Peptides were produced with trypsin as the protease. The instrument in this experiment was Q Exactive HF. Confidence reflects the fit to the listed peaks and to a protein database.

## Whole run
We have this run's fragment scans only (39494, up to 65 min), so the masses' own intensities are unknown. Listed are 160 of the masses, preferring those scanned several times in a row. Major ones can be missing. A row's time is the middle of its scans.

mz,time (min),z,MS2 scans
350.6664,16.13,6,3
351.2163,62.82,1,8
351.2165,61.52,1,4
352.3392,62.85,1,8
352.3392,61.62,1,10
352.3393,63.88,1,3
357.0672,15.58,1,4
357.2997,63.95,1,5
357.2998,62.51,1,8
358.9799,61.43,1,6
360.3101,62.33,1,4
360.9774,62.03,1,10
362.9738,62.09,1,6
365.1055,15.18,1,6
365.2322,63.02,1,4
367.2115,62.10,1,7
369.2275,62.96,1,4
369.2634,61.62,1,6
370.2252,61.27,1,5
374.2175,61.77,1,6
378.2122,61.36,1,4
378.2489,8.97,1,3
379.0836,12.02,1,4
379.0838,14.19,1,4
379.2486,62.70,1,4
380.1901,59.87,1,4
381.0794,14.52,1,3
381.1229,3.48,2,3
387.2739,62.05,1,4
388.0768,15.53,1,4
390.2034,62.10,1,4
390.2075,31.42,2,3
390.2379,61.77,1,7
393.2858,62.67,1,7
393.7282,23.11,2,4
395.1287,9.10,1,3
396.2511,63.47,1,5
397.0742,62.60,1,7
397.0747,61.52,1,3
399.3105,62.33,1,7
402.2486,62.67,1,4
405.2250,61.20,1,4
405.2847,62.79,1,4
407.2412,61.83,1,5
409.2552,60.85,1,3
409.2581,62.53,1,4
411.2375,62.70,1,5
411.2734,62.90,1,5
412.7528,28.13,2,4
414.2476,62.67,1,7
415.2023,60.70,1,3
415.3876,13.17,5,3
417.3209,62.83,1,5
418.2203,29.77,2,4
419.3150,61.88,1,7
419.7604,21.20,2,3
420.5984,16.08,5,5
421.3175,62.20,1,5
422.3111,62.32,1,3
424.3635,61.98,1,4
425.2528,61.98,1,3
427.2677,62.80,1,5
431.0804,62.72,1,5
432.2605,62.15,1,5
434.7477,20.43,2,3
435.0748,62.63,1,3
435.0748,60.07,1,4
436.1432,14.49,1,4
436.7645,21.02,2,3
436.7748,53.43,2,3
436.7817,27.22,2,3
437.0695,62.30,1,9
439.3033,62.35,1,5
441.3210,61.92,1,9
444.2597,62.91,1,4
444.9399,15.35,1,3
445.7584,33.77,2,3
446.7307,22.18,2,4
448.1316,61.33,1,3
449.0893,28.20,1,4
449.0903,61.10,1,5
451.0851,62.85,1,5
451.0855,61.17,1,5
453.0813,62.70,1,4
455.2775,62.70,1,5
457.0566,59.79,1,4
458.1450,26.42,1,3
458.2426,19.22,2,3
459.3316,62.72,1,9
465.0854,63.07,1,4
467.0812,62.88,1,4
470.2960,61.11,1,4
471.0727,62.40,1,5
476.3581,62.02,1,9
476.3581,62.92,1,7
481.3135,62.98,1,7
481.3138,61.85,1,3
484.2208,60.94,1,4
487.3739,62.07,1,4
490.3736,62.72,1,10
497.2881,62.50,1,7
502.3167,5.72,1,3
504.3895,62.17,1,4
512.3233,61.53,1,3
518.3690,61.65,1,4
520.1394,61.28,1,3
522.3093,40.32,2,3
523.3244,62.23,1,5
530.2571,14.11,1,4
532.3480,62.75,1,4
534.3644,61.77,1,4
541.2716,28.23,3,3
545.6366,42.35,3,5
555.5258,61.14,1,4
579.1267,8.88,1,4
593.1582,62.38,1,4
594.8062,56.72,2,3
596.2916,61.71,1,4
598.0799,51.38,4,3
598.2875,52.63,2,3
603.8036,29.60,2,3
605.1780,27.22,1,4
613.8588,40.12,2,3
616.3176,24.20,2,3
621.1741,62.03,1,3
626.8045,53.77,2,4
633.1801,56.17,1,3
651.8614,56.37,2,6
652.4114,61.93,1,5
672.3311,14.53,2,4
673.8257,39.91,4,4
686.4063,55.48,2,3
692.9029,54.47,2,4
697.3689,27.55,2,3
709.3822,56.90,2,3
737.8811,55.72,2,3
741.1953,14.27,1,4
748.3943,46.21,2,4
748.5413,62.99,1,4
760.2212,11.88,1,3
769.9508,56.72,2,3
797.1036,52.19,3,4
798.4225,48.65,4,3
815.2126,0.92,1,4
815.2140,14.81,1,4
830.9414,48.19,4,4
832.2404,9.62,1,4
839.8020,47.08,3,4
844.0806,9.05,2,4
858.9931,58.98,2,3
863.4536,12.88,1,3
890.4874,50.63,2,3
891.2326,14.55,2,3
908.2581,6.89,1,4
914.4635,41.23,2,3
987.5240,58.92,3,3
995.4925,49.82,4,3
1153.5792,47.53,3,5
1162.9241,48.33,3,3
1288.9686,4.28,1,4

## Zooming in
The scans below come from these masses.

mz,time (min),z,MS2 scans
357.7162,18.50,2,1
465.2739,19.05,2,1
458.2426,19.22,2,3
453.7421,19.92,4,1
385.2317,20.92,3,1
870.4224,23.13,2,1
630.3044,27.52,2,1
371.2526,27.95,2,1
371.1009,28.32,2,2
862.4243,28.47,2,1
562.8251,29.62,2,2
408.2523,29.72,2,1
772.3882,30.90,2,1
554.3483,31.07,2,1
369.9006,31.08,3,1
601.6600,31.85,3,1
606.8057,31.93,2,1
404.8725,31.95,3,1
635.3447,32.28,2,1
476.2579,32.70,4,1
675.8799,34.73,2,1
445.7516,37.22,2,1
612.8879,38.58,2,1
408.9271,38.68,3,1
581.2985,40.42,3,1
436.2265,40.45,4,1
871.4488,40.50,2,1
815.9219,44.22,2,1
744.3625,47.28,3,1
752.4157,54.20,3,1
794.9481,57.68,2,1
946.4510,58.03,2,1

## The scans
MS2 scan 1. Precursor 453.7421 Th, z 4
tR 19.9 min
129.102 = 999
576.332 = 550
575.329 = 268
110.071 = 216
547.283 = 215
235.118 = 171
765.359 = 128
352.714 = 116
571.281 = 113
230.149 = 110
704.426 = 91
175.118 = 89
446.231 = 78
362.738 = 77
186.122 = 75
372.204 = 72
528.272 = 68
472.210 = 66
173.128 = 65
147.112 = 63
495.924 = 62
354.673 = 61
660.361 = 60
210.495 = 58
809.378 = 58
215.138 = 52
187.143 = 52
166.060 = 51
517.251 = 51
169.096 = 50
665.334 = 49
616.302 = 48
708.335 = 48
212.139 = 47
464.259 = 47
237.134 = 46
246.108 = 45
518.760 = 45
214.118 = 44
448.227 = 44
Ions assigned:
110.07: immonium H
129.10: y1-18
147.11: y1
186.12: y2-18
212.14: b2-18
230.15: b2
354.67: y6^2
448.23: PHVN internal
464.26: b4
472.21: y4
495.92: y14^3
518.76: y10^2
528.27: y15^3
571.28: y5
708.34: y6
765.36: y7
Rank 1: TKPHVNVGTIGHVDH[Oxidation]GK
Est. probability: 0.70

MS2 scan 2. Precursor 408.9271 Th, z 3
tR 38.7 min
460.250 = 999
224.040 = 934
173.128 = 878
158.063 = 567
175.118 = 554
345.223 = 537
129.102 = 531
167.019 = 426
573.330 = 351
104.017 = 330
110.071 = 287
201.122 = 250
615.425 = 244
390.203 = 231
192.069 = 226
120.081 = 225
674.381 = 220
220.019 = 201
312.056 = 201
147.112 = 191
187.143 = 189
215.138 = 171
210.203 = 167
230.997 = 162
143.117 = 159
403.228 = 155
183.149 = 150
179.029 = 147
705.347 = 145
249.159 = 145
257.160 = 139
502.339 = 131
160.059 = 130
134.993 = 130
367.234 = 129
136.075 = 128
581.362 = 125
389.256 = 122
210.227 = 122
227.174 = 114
Ions assigned:
175.12: y1
257.16: y2-17
345.22: y3
460.25: y4
573.33: y5
674.38: y6
Rank 1: VKLPLTIDAVR
Est. probability: 0.99

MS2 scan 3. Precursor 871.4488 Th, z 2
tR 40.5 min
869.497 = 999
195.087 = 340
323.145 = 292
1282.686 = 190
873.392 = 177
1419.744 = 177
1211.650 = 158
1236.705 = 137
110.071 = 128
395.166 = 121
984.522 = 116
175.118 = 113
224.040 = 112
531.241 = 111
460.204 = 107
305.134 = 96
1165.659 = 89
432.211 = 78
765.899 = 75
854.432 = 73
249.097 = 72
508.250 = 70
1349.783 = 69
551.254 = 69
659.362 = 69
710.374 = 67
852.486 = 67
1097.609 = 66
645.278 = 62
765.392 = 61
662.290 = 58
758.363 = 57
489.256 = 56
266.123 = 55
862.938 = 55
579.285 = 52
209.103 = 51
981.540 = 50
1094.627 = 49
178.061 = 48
Ions assigned:
110.07: immonium H
175.12: y1
195.09: b2
209.10: HA internal
266.12: HQ internal
305.13: b3-18
323.15: b3
432.21: a4
460.20: b4
489.26: y3
531.24: b5
645.28: b6
659.36: y5
710.37: y12^2
758.36: b7
765.90: y13-17^2
862.94: precursor-17^2
869.50: y7
873.39: b8
984.52: y8
1097.61: y9
1211.65: y10
1282.69: y11
1419.74: y12
Rank 1: GHQHANLDPLGLWQR
Est. probability: 0.99

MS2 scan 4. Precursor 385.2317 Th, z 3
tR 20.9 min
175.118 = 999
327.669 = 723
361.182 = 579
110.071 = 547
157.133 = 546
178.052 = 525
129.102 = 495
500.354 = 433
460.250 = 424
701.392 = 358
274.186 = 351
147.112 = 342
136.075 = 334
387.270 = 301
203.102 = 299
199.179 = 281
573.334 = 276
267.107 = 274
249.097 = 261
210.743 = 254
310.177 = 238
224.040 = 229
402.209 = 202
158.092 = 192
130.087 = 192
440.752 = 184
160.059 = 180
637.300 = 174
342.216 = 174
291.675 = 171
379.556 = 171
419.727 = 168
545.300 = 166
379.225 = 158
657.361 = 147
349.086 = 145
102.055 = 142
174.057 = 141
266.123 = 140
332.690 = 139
Ions assigned:
102.06: a1
158.09: y1-17
175.12: y1
274.19: y2
327.67: b5^2
342.22: y8^3
379.23: precursor-18^3
379.56: precursor-17^3
387.27: y3
440.75: b7^2
500.35: y4
637.30: b5-17
Rank 1: ERRPDLIVR
Est. probability: 0.85
Likely also present: ALEHQIVGER (3+, m/z 384.54): y3 361.18, y4 460.25, y5 573.33, y6 701.39

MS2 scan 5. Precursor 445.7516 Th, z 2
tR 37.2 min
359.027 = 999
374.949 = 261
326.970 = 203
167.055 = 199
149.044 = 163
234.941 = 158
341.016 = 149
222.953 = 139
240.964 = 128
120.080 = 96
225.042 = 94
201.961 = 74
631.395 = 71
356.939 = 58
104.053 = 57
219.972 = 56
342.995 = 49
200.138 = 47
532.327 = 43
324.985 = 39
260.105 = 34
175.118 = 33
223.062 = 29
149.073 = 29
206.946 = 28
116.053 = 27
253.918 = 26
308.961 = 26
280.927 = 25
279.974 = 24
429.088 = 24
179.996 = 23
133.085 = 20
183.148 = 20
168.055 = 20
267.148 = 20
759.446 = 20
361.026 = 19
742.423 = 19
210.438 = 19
Ions assigned:
104.05: immonium M
175.12: y1
260.11: b2
532.33: y4
631.40: y5
742.42: y6-17
759.45: y6
Rank 1: MQVLIMR
Est. probability: 0.90

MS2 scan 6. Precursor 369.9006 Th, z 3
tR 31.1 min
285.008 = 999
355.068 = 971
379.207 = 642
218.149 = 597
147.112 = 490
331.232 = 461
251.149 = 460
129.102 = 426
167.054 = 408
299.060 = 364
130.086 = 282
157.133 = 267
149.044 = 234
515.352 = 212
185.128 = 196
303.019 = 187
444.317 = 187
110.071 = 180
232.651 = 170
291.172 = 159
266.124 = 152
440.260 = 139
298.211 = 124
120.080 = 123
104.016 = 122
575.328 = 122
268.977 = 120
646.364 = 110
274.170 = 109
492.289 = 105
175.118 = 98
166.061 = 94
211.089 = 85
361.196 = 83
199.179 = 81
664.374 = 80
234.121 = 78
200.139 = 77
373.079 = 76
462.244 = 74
Ions assigned:
110.07: immonium H
129.10: y1-18
130.09: y1-17
147.11: y1
157.13: AI-28 internal
185.13: AI internal
200.14: y2-18
218.15: y2
251.15: b2
266.12: HQ internal
298.21: AIL internal
331.23: y3
361.20: b3-18
379.21: b3
444.32: y4
492.29: b4
515.35: y5
575.33: b5-18
646.36: b6-18
664.37: b6
Rank 1: IHQLTAILAK
Est. probability: 0.99

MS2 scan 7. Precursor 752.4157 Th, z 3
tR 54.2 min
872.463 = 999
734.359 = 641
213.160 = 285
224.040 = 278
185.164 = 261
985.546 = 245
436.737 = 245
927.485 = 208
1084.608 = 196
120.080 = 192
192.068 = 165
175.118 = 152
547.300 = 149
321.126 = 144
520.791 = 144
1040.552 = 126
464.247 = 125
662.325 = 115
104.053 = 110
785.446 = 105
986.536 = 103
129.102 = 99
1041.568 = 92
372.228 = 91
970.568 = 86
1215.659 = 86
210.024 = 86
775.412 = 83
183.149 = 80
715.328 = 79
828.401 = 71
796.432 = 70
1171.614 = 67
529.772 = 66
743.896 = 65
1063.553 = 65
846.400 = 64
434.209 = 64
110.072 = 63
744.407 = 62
Ions assigned:
104.05: immonium M
175.12: y1
185.16: a2
213.16: b2
436.74: y7^2
464.25: b9^2
520.79: b10^2
547.30: y4
662.33: y5
775.41: y6
872.46: y7
927.49: b9
985.55: y8
1084.61: y9
1171.61: b11
1215.66: y10
Rank 1: VLVSDKGNNLMVLPLDQMLR
Est. probability: 0.99

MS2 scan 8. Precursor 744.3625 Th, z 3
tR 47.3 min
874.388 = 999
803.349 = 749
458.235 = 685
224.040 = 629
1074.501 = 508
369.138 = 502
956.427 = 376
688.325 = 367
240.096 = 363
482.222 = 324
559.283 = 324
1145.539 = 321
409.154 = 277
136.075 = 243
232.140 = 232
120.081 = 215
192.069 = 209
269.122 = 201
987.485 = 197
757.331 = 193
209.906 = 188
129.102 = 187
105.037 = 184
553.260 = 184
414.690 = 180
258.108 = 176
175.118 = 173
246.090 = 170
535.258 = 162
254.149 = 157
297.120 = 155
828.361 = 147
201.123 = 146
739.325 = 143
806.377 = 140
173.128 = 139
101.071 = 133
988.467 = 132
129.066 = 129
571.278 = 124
Ions assigned:
101.07: immonium Q
173.13: LS-28 internal
175.12: y1
201.12: LS internal
232.14: y2
240.10: b2-18
258.11: b2
369.14: b3-18
458.24: y4
482.22: b4-18
553.26: b5-18
559.28: y5
571.28: b5
688.33: y6
739.33: b7-18
757.33: b7
803.35: y7
828.36: b8
874.39: y8
956.43: b9
1074.50: y10
Rank 1: EQELADAAQLSSLADETPEGR isolated at M+1
Est. probability: 0.90

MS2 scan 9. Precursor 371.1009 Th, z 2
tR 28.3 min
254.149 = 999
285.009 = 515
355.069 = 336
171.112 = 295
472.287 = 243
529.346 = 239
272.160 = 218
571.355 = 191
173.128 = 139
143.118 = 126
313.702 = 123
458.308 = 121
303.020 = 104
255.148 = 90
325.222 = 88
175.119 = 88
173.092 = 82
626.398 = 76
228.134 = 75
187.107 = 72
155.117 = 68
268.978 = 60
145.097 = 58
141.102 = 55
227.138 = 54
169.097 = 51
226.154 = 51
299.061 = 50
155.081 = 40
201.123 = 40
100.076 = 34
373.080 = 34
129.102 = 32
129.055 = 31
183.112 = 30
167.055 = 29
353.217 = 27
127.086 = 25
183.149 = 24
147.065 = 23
Ions assigned: none made
Rank 1: unassigned

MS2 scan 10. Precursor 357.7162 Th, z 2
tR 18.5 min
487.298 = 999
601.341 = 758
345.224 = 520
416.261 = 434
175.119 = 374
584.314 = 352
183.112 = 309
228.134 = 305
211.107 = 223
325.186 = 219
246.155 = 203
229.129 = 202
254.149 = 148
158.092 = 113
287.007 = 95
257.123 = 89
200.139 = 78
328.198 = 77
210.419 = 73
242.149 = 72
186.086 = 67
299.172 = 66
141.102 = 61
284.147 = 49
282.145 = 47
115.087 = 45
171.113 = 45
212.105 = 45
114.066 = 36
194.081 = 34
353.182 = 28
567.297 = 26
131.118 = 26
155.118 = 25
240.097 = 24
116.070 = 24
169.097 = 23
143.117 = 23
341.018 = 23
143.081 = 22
Ions assigned:
115.09: AA-28 internal
143.08: AA internal
143.12: AV-28 internal
158.09: y1-17
171.11: AV internal
175.12: y1
186.09: NA internal
200.14: a2
211.11: b2-17
228.13: b2
229.13: y2-17
242.15: AAV internal
246.16: y2
257.12: NAA internal
282.15: b3-17
299.17: b3
328.20: y3-17
345.22: y3
353.18: b4-17
416.26: y4
487.30: y5
584.31: y6-17
601.34: y6
Rank 1: LNAAVAR
Est. probability: 0.99

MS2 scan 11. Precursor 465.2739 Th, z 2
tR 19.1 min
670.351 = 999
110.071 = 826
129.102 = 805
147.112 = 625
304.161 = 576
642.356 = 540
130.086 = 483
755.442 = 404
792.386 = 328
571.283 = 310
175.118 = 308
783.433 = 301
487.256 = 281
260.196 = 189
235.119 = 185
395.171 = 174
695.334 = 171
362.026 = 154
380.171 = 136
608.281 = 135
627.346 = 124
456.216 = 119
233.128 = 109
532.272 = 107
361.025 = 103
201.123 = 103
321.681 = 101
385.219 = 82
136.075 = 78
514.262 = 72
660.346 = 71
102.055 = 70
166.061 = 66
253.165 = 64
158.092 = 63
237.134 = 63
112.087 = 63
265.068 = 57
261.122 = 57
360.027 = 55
Ions assigned:
102.06: immonium E
112.09: immonium R-17
129.10: y1-18
130.09: y1-17
147.11: y1
253.17: b2-17
260.20: y2
385.22: b3
514.26: b4
571.28: b5
642.36: a6
670.35: b6
755.44: a7
783.43: b7
Rank 1: LRDEGVIK
Est. probability: 0.99

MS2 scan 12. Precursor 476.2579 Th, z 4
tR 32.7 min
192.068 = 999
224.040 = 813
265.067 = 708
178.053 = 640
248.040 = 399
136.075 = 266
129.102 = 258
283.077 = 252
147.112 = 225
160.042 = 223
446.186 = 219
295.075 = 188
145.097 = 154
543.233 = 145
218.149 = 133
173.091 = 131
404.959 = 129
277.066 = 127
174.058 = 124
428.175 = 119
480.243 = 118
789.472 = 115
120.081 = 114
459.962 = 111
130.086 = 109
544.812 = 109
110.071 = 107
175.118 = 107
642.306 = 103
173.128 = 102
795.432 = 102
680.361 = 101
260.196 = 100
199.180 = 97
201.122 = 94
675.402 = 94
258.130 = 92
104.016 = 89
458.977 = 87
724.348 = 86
Ions assigned:
110.07: immonium H
129.10: y1-18
130.09: y1-17
147.11: y1
260.20: y2
428.18: b4-18
446.19: b4
543.23: b5
544.81: y10^2
642.31: b6
789.47: y7
Rank 1: KDDSPVTAADLAAHHIIK
Est. probability: 0.90

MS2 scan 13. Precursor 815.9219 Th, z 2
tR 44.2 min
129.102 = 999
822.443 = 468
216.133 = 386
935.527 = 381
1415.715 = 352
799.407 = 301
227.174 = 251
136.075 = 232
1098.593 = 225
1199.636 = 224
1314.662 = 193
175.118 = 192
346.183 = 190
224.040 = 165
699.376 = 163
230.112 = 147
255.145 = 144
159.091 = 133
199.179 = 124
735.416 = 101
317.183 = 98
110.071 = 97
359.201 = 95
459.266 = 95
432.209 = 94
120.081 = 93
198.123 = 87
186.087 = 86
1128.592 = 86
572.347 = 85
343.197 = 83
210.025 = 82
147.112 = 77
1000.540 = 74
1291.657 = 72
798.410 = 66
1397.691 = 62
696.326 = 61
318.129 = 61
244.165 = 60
Ions assigned:
136.08: immonium Y
175.12: y1
198.12: b2-18
199.18: LI-28 internal
216.13: b2
227.17: LI internal
317.18: b3
318.13: TDT internal
346.18: y3
432.21: b4
459.27: y4
572.35: y5
696.33: b6
735.42: y6
822.44: y7
935.53: y8
1098.59: y9
1199.64: y10
1314.66: y11
1397.69: y12-18
1415.72: y12
Rank 1: SKTDTYISYLIGNR
Est. probability: 0.99

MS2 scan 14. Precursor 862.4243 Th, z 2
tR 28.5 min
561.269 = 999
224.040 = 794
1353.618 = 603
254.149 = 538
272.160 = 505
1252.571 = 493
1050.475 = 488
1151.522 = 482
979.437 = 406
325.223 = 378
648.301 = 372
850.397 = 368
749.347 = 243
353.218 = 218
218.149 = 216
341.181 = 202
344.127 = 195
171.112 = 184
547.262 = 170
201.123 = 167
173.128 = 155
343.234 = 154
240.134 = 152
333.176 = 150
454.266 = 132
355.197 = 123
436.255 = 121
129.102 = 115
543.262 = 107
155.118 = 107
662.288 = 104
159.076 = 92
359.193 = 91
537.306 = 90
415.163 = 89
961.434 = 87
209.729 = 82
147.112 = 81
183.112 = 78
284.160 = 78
Ions assigned:
129.10: y1-18
147.11: y1
159.08: GT internal
171.11: b2
201.12: y2-17
218.15: y2
254.15: b3-18
272.16: b3
333.18: y3
344.13: PMD internal
353.22: b4-18
359.19: GTVT internal
415.16: PMDA internal
454.27: b5-18
543.26: y5-18
561.27: y5
648.30: y6
749.35: y7
850.40: y8
961.43: y9-18
979.44: y9
1050.48: y10
1151.52: y11
1252.57: y12
1353.62: y13
Rank 1: IGTVTTTAETTSPMDAK
Est. probability: 0.99

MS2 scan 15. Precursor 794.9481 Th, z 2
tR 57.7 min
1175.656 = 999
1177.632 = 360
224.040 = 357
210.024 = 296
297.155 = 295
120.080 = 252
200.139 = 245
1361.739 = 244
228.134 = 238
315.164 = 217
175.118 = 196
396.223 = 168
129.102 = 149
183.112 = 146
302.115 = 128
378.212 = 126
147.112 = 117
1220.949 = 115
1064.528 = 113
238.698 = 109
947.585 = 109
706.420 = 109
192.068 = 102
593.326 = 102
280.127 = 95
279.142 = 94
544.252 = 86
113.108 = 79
Ions assigned:
175.12: y1
200.14: a2
228.13: b2
297.16: b3-18
315.16: b3
396.22: b4-18
593.33: y5
706.42: y6
1175.66: y11
1361.74: y13
Rank 1: QVSVPMAAVLAIYAR
Est. probability: 0.90

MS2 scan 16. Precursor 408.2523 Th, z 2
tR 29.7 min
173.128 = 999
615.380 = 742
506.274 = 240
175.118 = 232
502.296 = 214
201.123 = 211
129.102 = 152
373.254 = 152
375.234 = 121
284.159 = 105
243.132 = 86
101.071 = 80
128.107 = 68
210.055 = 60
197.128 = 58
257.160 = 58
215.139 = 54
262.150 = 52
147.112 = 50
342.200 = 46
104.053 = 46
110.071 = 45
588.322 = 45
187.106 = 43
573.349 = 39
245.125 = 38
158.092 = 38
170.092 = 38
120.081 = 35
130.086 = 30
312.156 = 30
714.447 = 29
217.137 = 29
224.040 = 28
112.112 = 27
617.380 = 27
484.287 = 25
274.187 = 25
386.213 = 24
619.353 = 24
Ions assigned:
158.09: y1-17
173.13: a2
175.12: y1
201.12: b2
215.14: LE-28 internal
243.13: LE internal
257.16: y2-17
274.19: y2
342.20: VLE internal
373.25: y3
484.29: y4-18
502.30: y4
615.38: y5
714.45: y6
Rank 1: TVLEVVR
Est. probability: 0.98

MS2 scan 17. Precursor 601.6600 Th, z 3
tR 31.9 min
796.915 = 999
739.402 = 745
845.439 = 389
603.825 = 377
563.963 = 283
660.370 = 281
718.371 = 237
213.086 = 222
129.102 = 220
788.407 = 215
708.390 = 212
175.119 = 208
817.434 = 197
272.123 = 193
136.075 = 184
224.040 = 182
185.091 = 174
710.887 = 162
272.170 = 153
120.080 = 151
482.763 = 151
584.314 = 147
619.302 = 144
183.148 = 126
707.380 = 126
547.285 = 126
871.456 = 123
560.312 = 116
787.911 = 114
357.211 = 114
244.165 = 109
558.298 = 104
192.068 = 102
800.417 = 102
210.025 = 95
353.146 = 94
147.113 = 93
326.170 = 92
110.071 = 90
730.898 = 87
Ions assigned:
110.07: immonium H
136.08: immonium Y
175.12: y1
183.15: a2
185.09: PD-28 internal
213.09: PD internal
272.17: y2
326.17: b3
482.76: y7^2
547.29: y8^2
563.96: y14^3
603.83: y9^2
660.37: y10^2
710.89: y11^2
739.40: y12^2
787.91: y13-18^2
788.41: y13-17^2
796.92: y13^2
845.44: y14^2
Rank 1: LPDGTIIEYVHHRPR
Est. probability: 0.99
Likely also present: VGDIVVSEEVR (2+, m/z 601.33): b3 272.12, y5 619.30, y6 718.37, y7 817.43

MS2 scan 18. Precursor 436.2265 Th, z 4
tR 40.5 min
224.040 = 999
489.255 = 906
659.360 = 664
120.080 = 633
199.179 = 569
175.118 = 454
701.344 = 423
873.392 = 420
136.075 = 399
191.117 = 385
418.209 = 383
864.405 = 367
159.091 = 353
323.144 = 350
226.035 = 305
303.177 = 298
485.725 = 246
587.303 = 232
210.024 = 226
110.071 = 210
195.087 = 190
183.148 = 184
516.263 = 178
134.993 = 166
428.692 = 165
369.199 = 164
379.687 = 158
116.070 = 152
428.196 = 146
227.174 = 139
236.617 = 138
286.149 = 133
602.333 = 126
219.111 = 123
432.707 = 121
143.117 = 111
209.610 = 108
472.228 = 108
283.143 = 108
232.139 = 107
Same neutral mass as scan 3, in a different charge state and at about the same time. The peaks in common include scan 3's b2, b3, b8, y1, y3 and y5.
Ions assigned:
110.07: immonium H
159.09: immonium W
175.12: y1
195.09: b2
236.62: y3-17^2
286.15: y2-17
303.18: y2
323.14: b3
379.69: b7^2
428.20: b8-18^2
428.69: b8-17^2
472.23: y3-17
485.73: b9^2
489.26: y3
602.33: y4
659.36: y5
873.39: b8
Rank 1: GHQHANLDPLGLWQR
Est. probability: 0.99
Likely also present: IIAFYNAFHGR (3+, m/z 436.90): b2 227.17, y2 232.14, y3 369.20, y4 516.26, y5 587.30, y6 701.34, y7 864.41

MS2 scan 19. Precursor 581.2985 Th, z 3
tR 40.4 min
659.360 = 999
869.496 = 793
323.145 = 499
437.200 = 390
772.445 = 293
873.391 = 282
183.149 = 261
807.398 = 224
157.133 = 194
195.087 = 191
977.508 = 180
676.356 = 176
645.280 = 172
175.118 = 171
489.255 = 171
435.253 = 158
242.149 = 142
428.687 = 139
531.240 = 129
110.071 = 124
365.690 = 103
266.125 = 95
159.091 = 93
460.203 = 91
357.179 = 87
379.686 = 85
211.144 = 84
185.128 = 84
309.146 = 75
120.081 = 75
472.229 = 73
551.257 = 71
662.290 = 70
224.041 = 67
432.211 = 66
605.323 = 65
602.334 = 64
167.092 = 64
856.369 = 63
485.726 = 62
Same neutral mass as scan 18, at another charge and at about the same time. Recurring here: that scan's b3, b7^2, b8, b9^2, y1, y3, y4 and y5.
Ions assigned:
110.07: immonium H
159.09: immonium W
167.09: a2
175.12: y1
183.15: PL-28 internal
195.09: b2
211.14: PL internal
266.13: b5^2
323.15: b3
379.69: b7^2
428.69: b8-17^2
432.21: a4
435.25: y7^2
437.20: b8^2
460.20: b4
472.23: y3-17
485.73: b9^2
489.26: y3
531.24: b5
602.33: y4
645.28: b6
659.36: y5
772.45: y6
856.37: b8-17
869.50: y7
873.39: b8
Rank 1: GHQHANLDPLGLWQR
Est. probability: 0.99
Likely also present: ALGLMATDTLR (2+, m/z 581.32): b2 185.13, b3 242.15, y5 605.32, y6 676.36, y7 807.40, y9 977.51

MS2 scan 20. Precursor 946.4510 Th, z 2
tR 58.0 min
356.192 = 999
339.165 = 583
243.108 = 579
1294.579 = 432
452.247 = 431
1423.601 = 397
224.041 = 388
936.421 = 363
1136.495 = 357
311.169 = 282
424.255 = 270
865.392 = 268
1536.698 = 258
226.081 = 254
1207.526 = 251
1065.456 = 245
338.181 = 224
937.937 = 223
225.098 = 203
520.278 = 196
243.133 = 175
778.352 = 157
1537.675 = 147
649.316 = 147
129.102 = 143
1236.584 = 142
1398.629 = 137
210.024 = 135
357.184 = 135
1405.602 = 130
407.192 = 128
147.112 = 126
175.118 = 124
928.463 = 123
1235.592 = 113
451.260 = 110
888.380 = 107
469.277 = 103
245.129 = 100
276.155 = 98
Ions assigned:
129.10: y1-18
147.11: y1
225.10: b2-18
226.08: b2-17
243.11: b2
243.13: IE internal
245.13: LM internal
276.16: y2
338.18: b3-18
339.17: b3-17
356.19: b3
407.19: y3
451.26: b4-18
452.25: b4-17
469.28: b4
520.28: y4
649.32: y5
778.35: y6
865.39: y7
936.42: y8
937.94: precursor-17^2
1065.46: y9
1136.50: y10
1207.53: y11
1294.58: y12
1405.60: y13-18
1423.60: y13
1536.70: y14
Rank 1: QNLIESAAEASEELMEK
Est. probability: 0.99

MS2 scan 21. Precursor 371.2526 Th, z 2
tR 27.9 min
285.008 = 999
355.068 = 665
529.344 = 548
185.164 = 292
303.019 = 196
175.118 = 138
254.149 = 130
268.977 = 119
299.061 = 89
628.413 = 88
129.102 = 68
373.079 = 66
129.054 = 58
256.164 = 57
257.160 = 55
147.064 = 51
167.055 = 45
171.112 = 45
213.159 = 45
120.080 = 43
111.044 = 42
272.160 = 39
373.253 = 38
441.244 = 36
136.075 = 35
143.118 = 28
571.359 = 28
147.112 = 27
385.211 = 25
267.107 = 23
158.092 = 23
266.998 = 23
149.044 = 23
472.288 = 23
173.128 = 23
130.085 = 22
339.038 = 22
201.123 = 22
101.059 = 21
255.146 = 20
Ions assigned:
158.09: y1-17
175.12: y1
185.16: a2
213.16: b2
256.16: VGV internal
257.16: y2-17
373.25: y3
529.34: y5
628.41: y6
Rank 1: LVGVVVR
Est. probability: 0.55

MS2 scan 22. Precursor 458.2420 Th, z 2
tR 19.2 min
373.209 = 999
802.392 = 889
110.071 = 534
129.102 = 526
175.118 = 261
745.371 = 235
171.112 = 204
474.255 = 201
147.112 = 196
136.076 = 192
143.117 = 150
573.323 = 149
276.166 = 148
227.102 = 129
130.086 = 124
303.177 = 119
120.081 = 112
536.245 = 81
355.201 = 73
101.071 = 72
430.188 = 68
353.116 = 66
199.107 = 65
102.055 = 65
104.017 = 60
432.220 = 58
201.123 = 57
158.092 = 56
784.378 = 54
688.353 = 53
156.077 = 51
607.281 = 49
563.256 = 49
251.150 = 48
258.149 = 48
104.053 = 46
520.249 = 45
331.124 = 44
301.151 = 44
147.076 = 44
Ions assigned:
102.06: immonium E
129.10: y1-18
130.09: y1-17
143.12: a2
147.11: y1
171.11: b2
199.11: TP internal
201.12: VT internal
227.10: PE internal
355.20: y3-18
373.21: y3
474.26: y4
573.32: y5
688.35: y6
745.37: y7
784.38: y8-18
802.39: y8
Rank 1: IGGDVTPEK
Est. probability: 0.99

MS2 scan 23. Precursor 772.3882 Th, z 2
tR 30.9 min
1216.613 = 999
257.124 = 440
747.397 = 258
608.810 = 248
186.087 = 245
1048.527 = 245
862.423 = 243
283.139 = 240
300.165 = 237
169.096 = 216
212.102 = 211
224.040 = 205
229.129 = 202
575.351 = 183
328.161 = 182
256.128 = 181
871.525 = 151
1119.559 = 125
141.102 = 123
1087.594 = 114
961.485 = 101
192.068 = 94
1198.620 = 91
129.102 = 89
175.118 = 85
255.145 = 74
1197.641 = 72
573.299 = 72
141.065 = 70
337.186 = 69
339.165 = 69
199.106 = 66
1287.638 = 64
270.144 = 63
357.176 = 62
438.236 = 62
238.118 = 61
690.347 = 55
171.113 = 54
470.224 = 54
Ions assigned:
141.10: AP-28 internal
169.10: AP internal
175.12: y1
186.09: b3
229.13: a4
238.12: PAS-18 internal
256.13: PAS internal
257.12: b4
300.17: a5
328.16: b5
470.22: PASVD internal
575.35: y5
608.81: y12^2
747.40: y7
862.42: y8
961.49: y9
1048.53: y10
1119.56: y11
1216.61: y12
1287.64: y13
Rank 1: GGAAAPASVDGDLSTVR
Est. probability: 0.99

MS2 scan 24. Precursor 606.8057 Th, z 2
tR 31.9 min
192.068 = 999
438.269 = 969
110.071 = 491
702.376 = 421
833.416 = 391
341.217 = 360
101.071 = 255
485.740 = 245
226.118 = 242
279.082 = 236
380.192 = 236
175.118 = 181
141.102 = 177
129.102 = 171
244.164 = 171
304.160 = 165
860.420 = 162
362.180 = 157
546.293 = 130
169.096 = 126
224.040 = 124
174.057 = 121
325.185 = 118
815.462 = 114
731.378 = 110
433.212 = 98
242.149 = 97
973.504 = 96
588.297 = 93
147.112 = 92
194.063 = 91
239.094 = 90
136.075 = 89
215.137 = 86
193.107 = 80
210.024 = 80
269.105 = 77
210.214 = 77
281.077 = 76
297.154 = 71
Ions assigned:
110.07: immonium H
175.12: y1
215.14: a2
304.16: y2
362.18: b3-18
380.19: b3
485.74: y8^2
702.38: y6
833.42: y7
Rank 1: ELHMGVLEER
Est. probability: 0.99
Likely also present: APQVYTIPPPK (2+, m/z 605.84): y1 147.11, b2 169.10, y2 244.16, b3 297.15, y3 341.22, y4 438.27, y7 815.46

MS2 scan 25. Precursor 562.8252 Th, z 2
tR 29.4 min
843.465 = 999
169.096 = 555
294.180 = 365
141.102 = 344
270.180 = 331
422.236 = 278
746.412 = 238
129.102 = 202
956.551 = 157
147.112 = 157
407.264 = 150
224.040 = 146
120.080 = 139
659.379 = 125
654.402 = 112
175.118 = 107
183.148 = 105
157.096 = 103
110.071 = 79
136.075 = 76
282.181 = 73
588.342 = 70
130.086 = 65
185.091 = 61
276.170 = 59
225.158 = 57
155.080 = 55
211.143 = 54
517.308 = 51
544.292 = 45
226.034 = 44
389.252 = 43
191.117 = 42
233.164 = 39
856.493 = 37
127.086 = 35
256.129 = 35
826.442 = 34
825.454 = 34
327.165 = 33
Ions assigned:
141.10: a2
157.10: PS-28 internal
169.10: b2
175.12: y1
183.15: PL-28 internal
185.09: PS internal
211.14: PL internal
256.13: PSA internal
276.17: y2
282.18: b3
327.17: PSAA internal
422.24: y8^2
517.31: y4
588.34: y5
659.38: y6
746.41: y7
825.45: y8-18
826.44: y8-17
843.47: y8
956.55: y9
Rank 1: APLPSAALQTR
Est. probability: 0.99

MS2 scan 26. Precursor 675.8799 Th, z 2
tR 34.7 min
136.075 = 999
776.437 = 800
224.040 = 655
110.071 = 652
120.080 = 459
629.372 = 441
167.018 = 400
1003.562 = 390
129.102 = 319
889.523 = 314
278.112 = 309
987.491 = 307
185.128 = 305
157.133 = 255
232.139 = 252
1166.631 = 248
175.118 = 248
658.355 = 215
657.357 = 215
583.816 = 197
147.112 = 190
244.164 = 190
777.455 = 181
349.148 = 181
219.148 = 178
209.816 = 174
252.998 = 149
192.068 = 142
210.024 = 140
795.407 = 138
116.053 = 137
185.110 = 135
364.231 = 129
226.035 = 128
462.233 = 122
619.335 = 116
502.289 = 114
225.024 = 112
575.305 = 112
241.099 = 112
Ions assigned:
120.08: immonium F
129.10: y1-18
136.08: immonium Y
147.11: y1
157.13: a2
185.13: b2
244.16: y2
278.11: YN internal
349.15: AYN internal
462.23: b4
502.29: y8^2
575.31: y9-17^2
583.82: y9^2
619.34: y10^2
629.37: y5
776.44: y6
889.52: y7
1003.56: y8
1166.63: y9
Rank 1: IAYNLFTQRPK
Est. probability: 0.99

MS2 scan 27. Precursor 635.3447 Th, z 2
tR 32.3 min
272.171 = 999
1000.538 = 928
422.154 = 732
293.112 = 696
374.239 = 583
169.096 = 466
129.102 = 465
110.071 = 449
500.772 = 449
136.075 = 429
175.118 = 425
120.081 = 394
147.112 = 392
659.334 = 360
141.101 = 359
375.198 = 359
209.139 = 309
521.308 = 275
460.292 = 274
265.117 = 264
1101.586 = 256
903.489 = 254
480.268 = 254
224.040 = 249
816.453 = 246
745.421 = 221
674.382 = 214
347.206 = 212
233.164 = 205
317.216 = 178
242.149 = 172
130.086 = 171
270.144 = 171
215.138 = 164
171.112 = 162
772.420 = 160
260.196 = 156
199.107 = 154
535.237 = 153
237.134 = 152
Ions assigned:
141.10: a2
169.10: b2
175.12: y1
242.15: a3
270.14: b3
500.77: y10^2
674.38: y6
745.42: y7
816.45: y8
903.49: y9
1000.54: y10
1101.59: y11
Rank 1: APTPSAAAELVSR
Est. probability: 0.99

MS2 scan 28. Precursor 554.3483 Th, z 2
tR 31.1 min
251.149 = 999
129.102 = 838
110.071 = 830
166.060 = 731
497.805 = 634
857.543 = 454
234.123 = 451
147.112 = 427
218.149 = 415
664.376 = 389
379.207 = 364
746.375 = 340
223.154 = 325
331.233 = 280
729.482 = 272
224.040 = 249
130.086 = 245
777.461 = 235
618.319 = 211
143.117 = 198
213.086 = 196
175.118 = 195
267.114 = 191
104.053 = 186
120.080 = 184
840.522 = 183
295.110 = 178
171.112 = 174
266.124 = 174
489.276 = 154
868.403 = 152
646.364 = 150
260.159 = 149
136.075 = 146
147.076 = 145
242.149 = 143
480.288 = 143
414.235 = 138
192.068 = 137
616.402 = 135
Same neutral mass as scan 6, at another charge and at about the same time. Recurring here: that scan's b2, b3, b6, y1, y2 and y3.
Ions assigned:
110.07: immonium H
129.10: y1-18
130.09: y1-17
147.11: y1
218.15: y2
223.15: a2
242.15: QL internal
251.15: b2
266.12: HQ internal
331.23: y3
379.21: b3
414.24: QLTA internal
497.81: y9^2
616.40: y6
646.36: b6-18
664.38: b6
729.48: y7
777.46: b7
840.52: y8-17
857.54: y8
Rank 1: IHQLTAILAK
Est. probability: 0.99

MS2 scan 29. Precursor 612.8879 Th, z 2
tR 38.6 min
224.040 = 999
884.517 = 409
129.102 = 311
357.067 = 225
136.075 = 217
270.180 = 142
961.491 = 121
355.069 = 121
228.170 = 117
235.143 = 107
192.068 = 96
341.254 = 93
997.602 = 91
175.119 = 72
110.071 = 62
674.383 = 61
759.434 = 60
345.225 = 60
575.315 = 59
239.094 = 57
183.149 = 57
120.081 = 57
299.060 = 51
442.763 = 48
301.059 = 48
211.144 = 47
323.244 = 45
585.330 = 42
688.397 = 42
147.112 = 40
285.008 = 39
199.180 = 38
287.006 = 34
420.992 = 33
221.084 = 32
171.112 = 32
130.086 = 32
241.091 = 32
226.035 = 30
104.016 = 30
The same neutral mass as scan 2, at another charge and at about the same time. The peaks in common include that scan's y1, y3 and y6.
Ions assigned:
175.12: y1
211.14: b2-17
228.17: b2
323.24: b3-18
341.25: b3
345.23: y3
442.76: y8^2
674.38: y6
884.52: y8
997.60: y9
Rank 1: VKLPLTIDAVR
Est. probability: 0.99
Likely also present: VYSDALGELTR (2+, m/z 612.32): y5 575.32, y6 688.40, y7 759.43, y9 961.49

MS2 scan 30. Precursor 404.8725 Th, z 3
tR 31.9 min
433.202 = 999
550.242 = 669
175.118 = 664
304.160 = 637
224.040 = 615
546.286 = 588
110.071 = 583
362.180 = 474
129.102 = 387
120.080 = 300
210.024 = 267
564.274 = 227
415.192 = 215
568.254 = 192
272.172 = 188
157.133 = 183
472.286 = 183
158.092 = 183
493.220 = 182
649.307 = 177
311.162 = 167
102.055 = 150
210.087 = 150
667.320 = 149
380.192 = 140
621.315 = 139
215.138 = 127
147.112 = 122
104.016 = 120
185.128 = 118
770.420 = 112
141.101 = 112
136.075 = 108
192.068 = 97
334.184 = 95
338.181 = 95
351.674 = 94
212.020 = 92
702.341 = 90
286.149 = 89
The same neutral mass as scan 24, at another charge and at about the same time. The peaks in common include scan 24's b3, y1 and y2.
Ions assigned:
102.06: a1
110.07: immonium H
158.09: y1-17
175.12: y1
215.14: a2
286.15: y2-18
304.16: y2
362.18: b3-18
380.19: b3
415.19: y3-18
433.20: y3
493.22: b4-18
546.29: y4
550.24: b5-18
568.25: b5
649.31: b6-18
667.32: b6
Rank 1: ELHMGVLEER
Est. probability: 0.99

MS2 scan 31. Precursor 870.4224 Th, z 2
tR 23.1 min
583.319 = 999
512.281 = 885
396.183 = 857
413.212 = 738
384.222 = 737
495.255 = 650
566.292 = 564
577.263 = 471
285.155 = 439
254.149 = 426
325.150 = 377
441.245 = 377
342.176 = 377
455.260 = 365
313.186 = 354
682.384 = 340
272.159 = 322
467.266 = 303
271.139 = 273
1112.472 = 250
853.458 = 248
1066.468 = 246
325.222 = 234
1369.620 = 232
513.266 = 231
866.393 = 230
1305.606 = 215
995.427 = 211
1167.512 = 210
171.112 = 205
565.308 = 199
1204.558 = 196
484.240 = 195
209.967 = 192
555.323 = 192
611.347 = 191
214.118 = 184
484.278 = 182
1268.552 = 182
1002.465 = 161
Against scan 14, the neutral mass is about 16.00 Da heavier. Recurring here: scan 14's b2 and b3. Moved by the same mass: scan 14's y5 to 577.26, y8 to 866.39, y9 to 995.43, y10 to 1066.47, y11 to 1167.51.
Ions assigned:
171.11: b2
254.15: b3-18
272.16: b3
513.27: y5-64
577.26: y5
866.39: y8
995.43: y9
1002.47: y10-64
1066.47: y10
1167.51: y11
1204.56: y12-64
1268.55: y12
1305.61: y13-64
1369.62: y13
Rank 1: IGTVTTTAETTSPM[Oxidation]DAK
Est. probability: 0.99

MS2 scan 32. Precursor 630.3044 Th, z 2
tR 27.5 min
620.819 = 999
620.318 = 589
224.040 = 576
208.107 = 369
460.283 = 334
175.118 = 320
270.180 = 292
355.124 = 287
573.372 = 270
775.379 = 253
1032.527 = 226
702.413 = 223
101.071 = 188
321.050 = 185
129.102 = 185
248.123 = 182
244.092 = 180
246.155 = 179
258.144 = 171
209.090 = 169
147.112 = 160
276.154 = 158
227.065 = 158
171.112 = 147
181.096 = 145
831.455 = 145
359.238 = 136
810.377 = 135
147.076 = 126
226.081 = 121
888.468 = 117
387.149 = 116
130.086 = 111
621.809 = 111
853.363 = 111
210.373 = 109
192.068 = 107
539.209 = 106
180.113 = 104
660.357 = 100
Ions assigned:
101.07: a1
129.10: y1-18
130.09: y1-17
147.11: y1
226.08: b2-18
227.07: b2-17
244.09: b2
258.14: y2-18
276.15: y2
355.12: b3-17
387.15: DEAA internal
660.36: y6
775.38: y7
853.36: b8-18
888.47: y8
Rank 1: QDQLDEAAIEK
Est. probability: 0.90
Likely also present: QPSNEELTIAR (2+, m/z 629.33): y1 175.12, y2 246.16, y3 359.24, y4 460.28, y5 573.37, y6 702.41, y7 831.46, y9 1032.53

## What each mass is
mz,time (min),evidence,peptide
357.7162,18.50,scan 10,LNAAVAR
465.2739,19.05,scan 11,LRDEGVIK
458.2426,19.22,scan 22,IGGDVTPEK
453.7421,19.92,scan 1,TKPHVNVGTIGHVDH[Oxidation]GK (uncertain)
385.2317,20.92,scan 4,ERRPDLIVR
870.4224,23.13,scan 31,IGTVTTTAETTSPM[Oxidation]DAK
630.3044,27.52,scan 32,QDQLDEAAIEK
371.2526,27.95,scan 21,LVGVVVR (uncertain)
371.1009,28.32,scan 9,unlabelled
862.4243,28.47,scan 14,IGTVTTTAETTSPMDAK
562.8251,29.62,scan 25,APLPSAALQTR
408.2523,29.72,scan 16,TVLEVVR
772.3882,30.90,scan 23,GGAAAPASVDGDLSTVR
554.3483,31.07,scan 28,IHQLTAILAK
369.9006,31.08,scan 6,IHQLTAILAK
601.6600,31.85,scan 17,LPDGTIIEYVHHRPR
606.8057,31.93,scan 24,ELHMGVLEER
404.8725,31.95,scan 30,ELHMGVLEER
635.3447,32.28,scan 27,APTPSAAAELVSR
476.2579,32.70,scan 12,KDDSPVTAADLAAHHIIK
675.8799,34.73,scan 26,IAYNLFTQRPK
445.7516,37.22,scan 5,MQVLIMR
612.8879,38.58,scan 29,VKLPLTIDAVR
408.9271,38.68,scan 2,VKLPLTIDAVR
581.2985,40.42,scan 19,GHQHANLDPLGLWQR
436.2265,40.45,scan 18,GHQHANLDPLGLWQR
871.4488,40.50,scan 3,GHQHANLDPLGLWQR
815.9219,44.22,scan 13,SKTDTYISYLIGNR
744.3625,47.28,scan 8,EQELADAAQLSSLADETPEGR isolated at M+1
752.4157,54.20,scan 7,VLVSDKGNNLMVLPLDQMLR
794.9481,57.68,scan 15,QVSVPMAAVLAIYAR
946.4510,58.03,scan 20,QNLIESAAEASEELMEK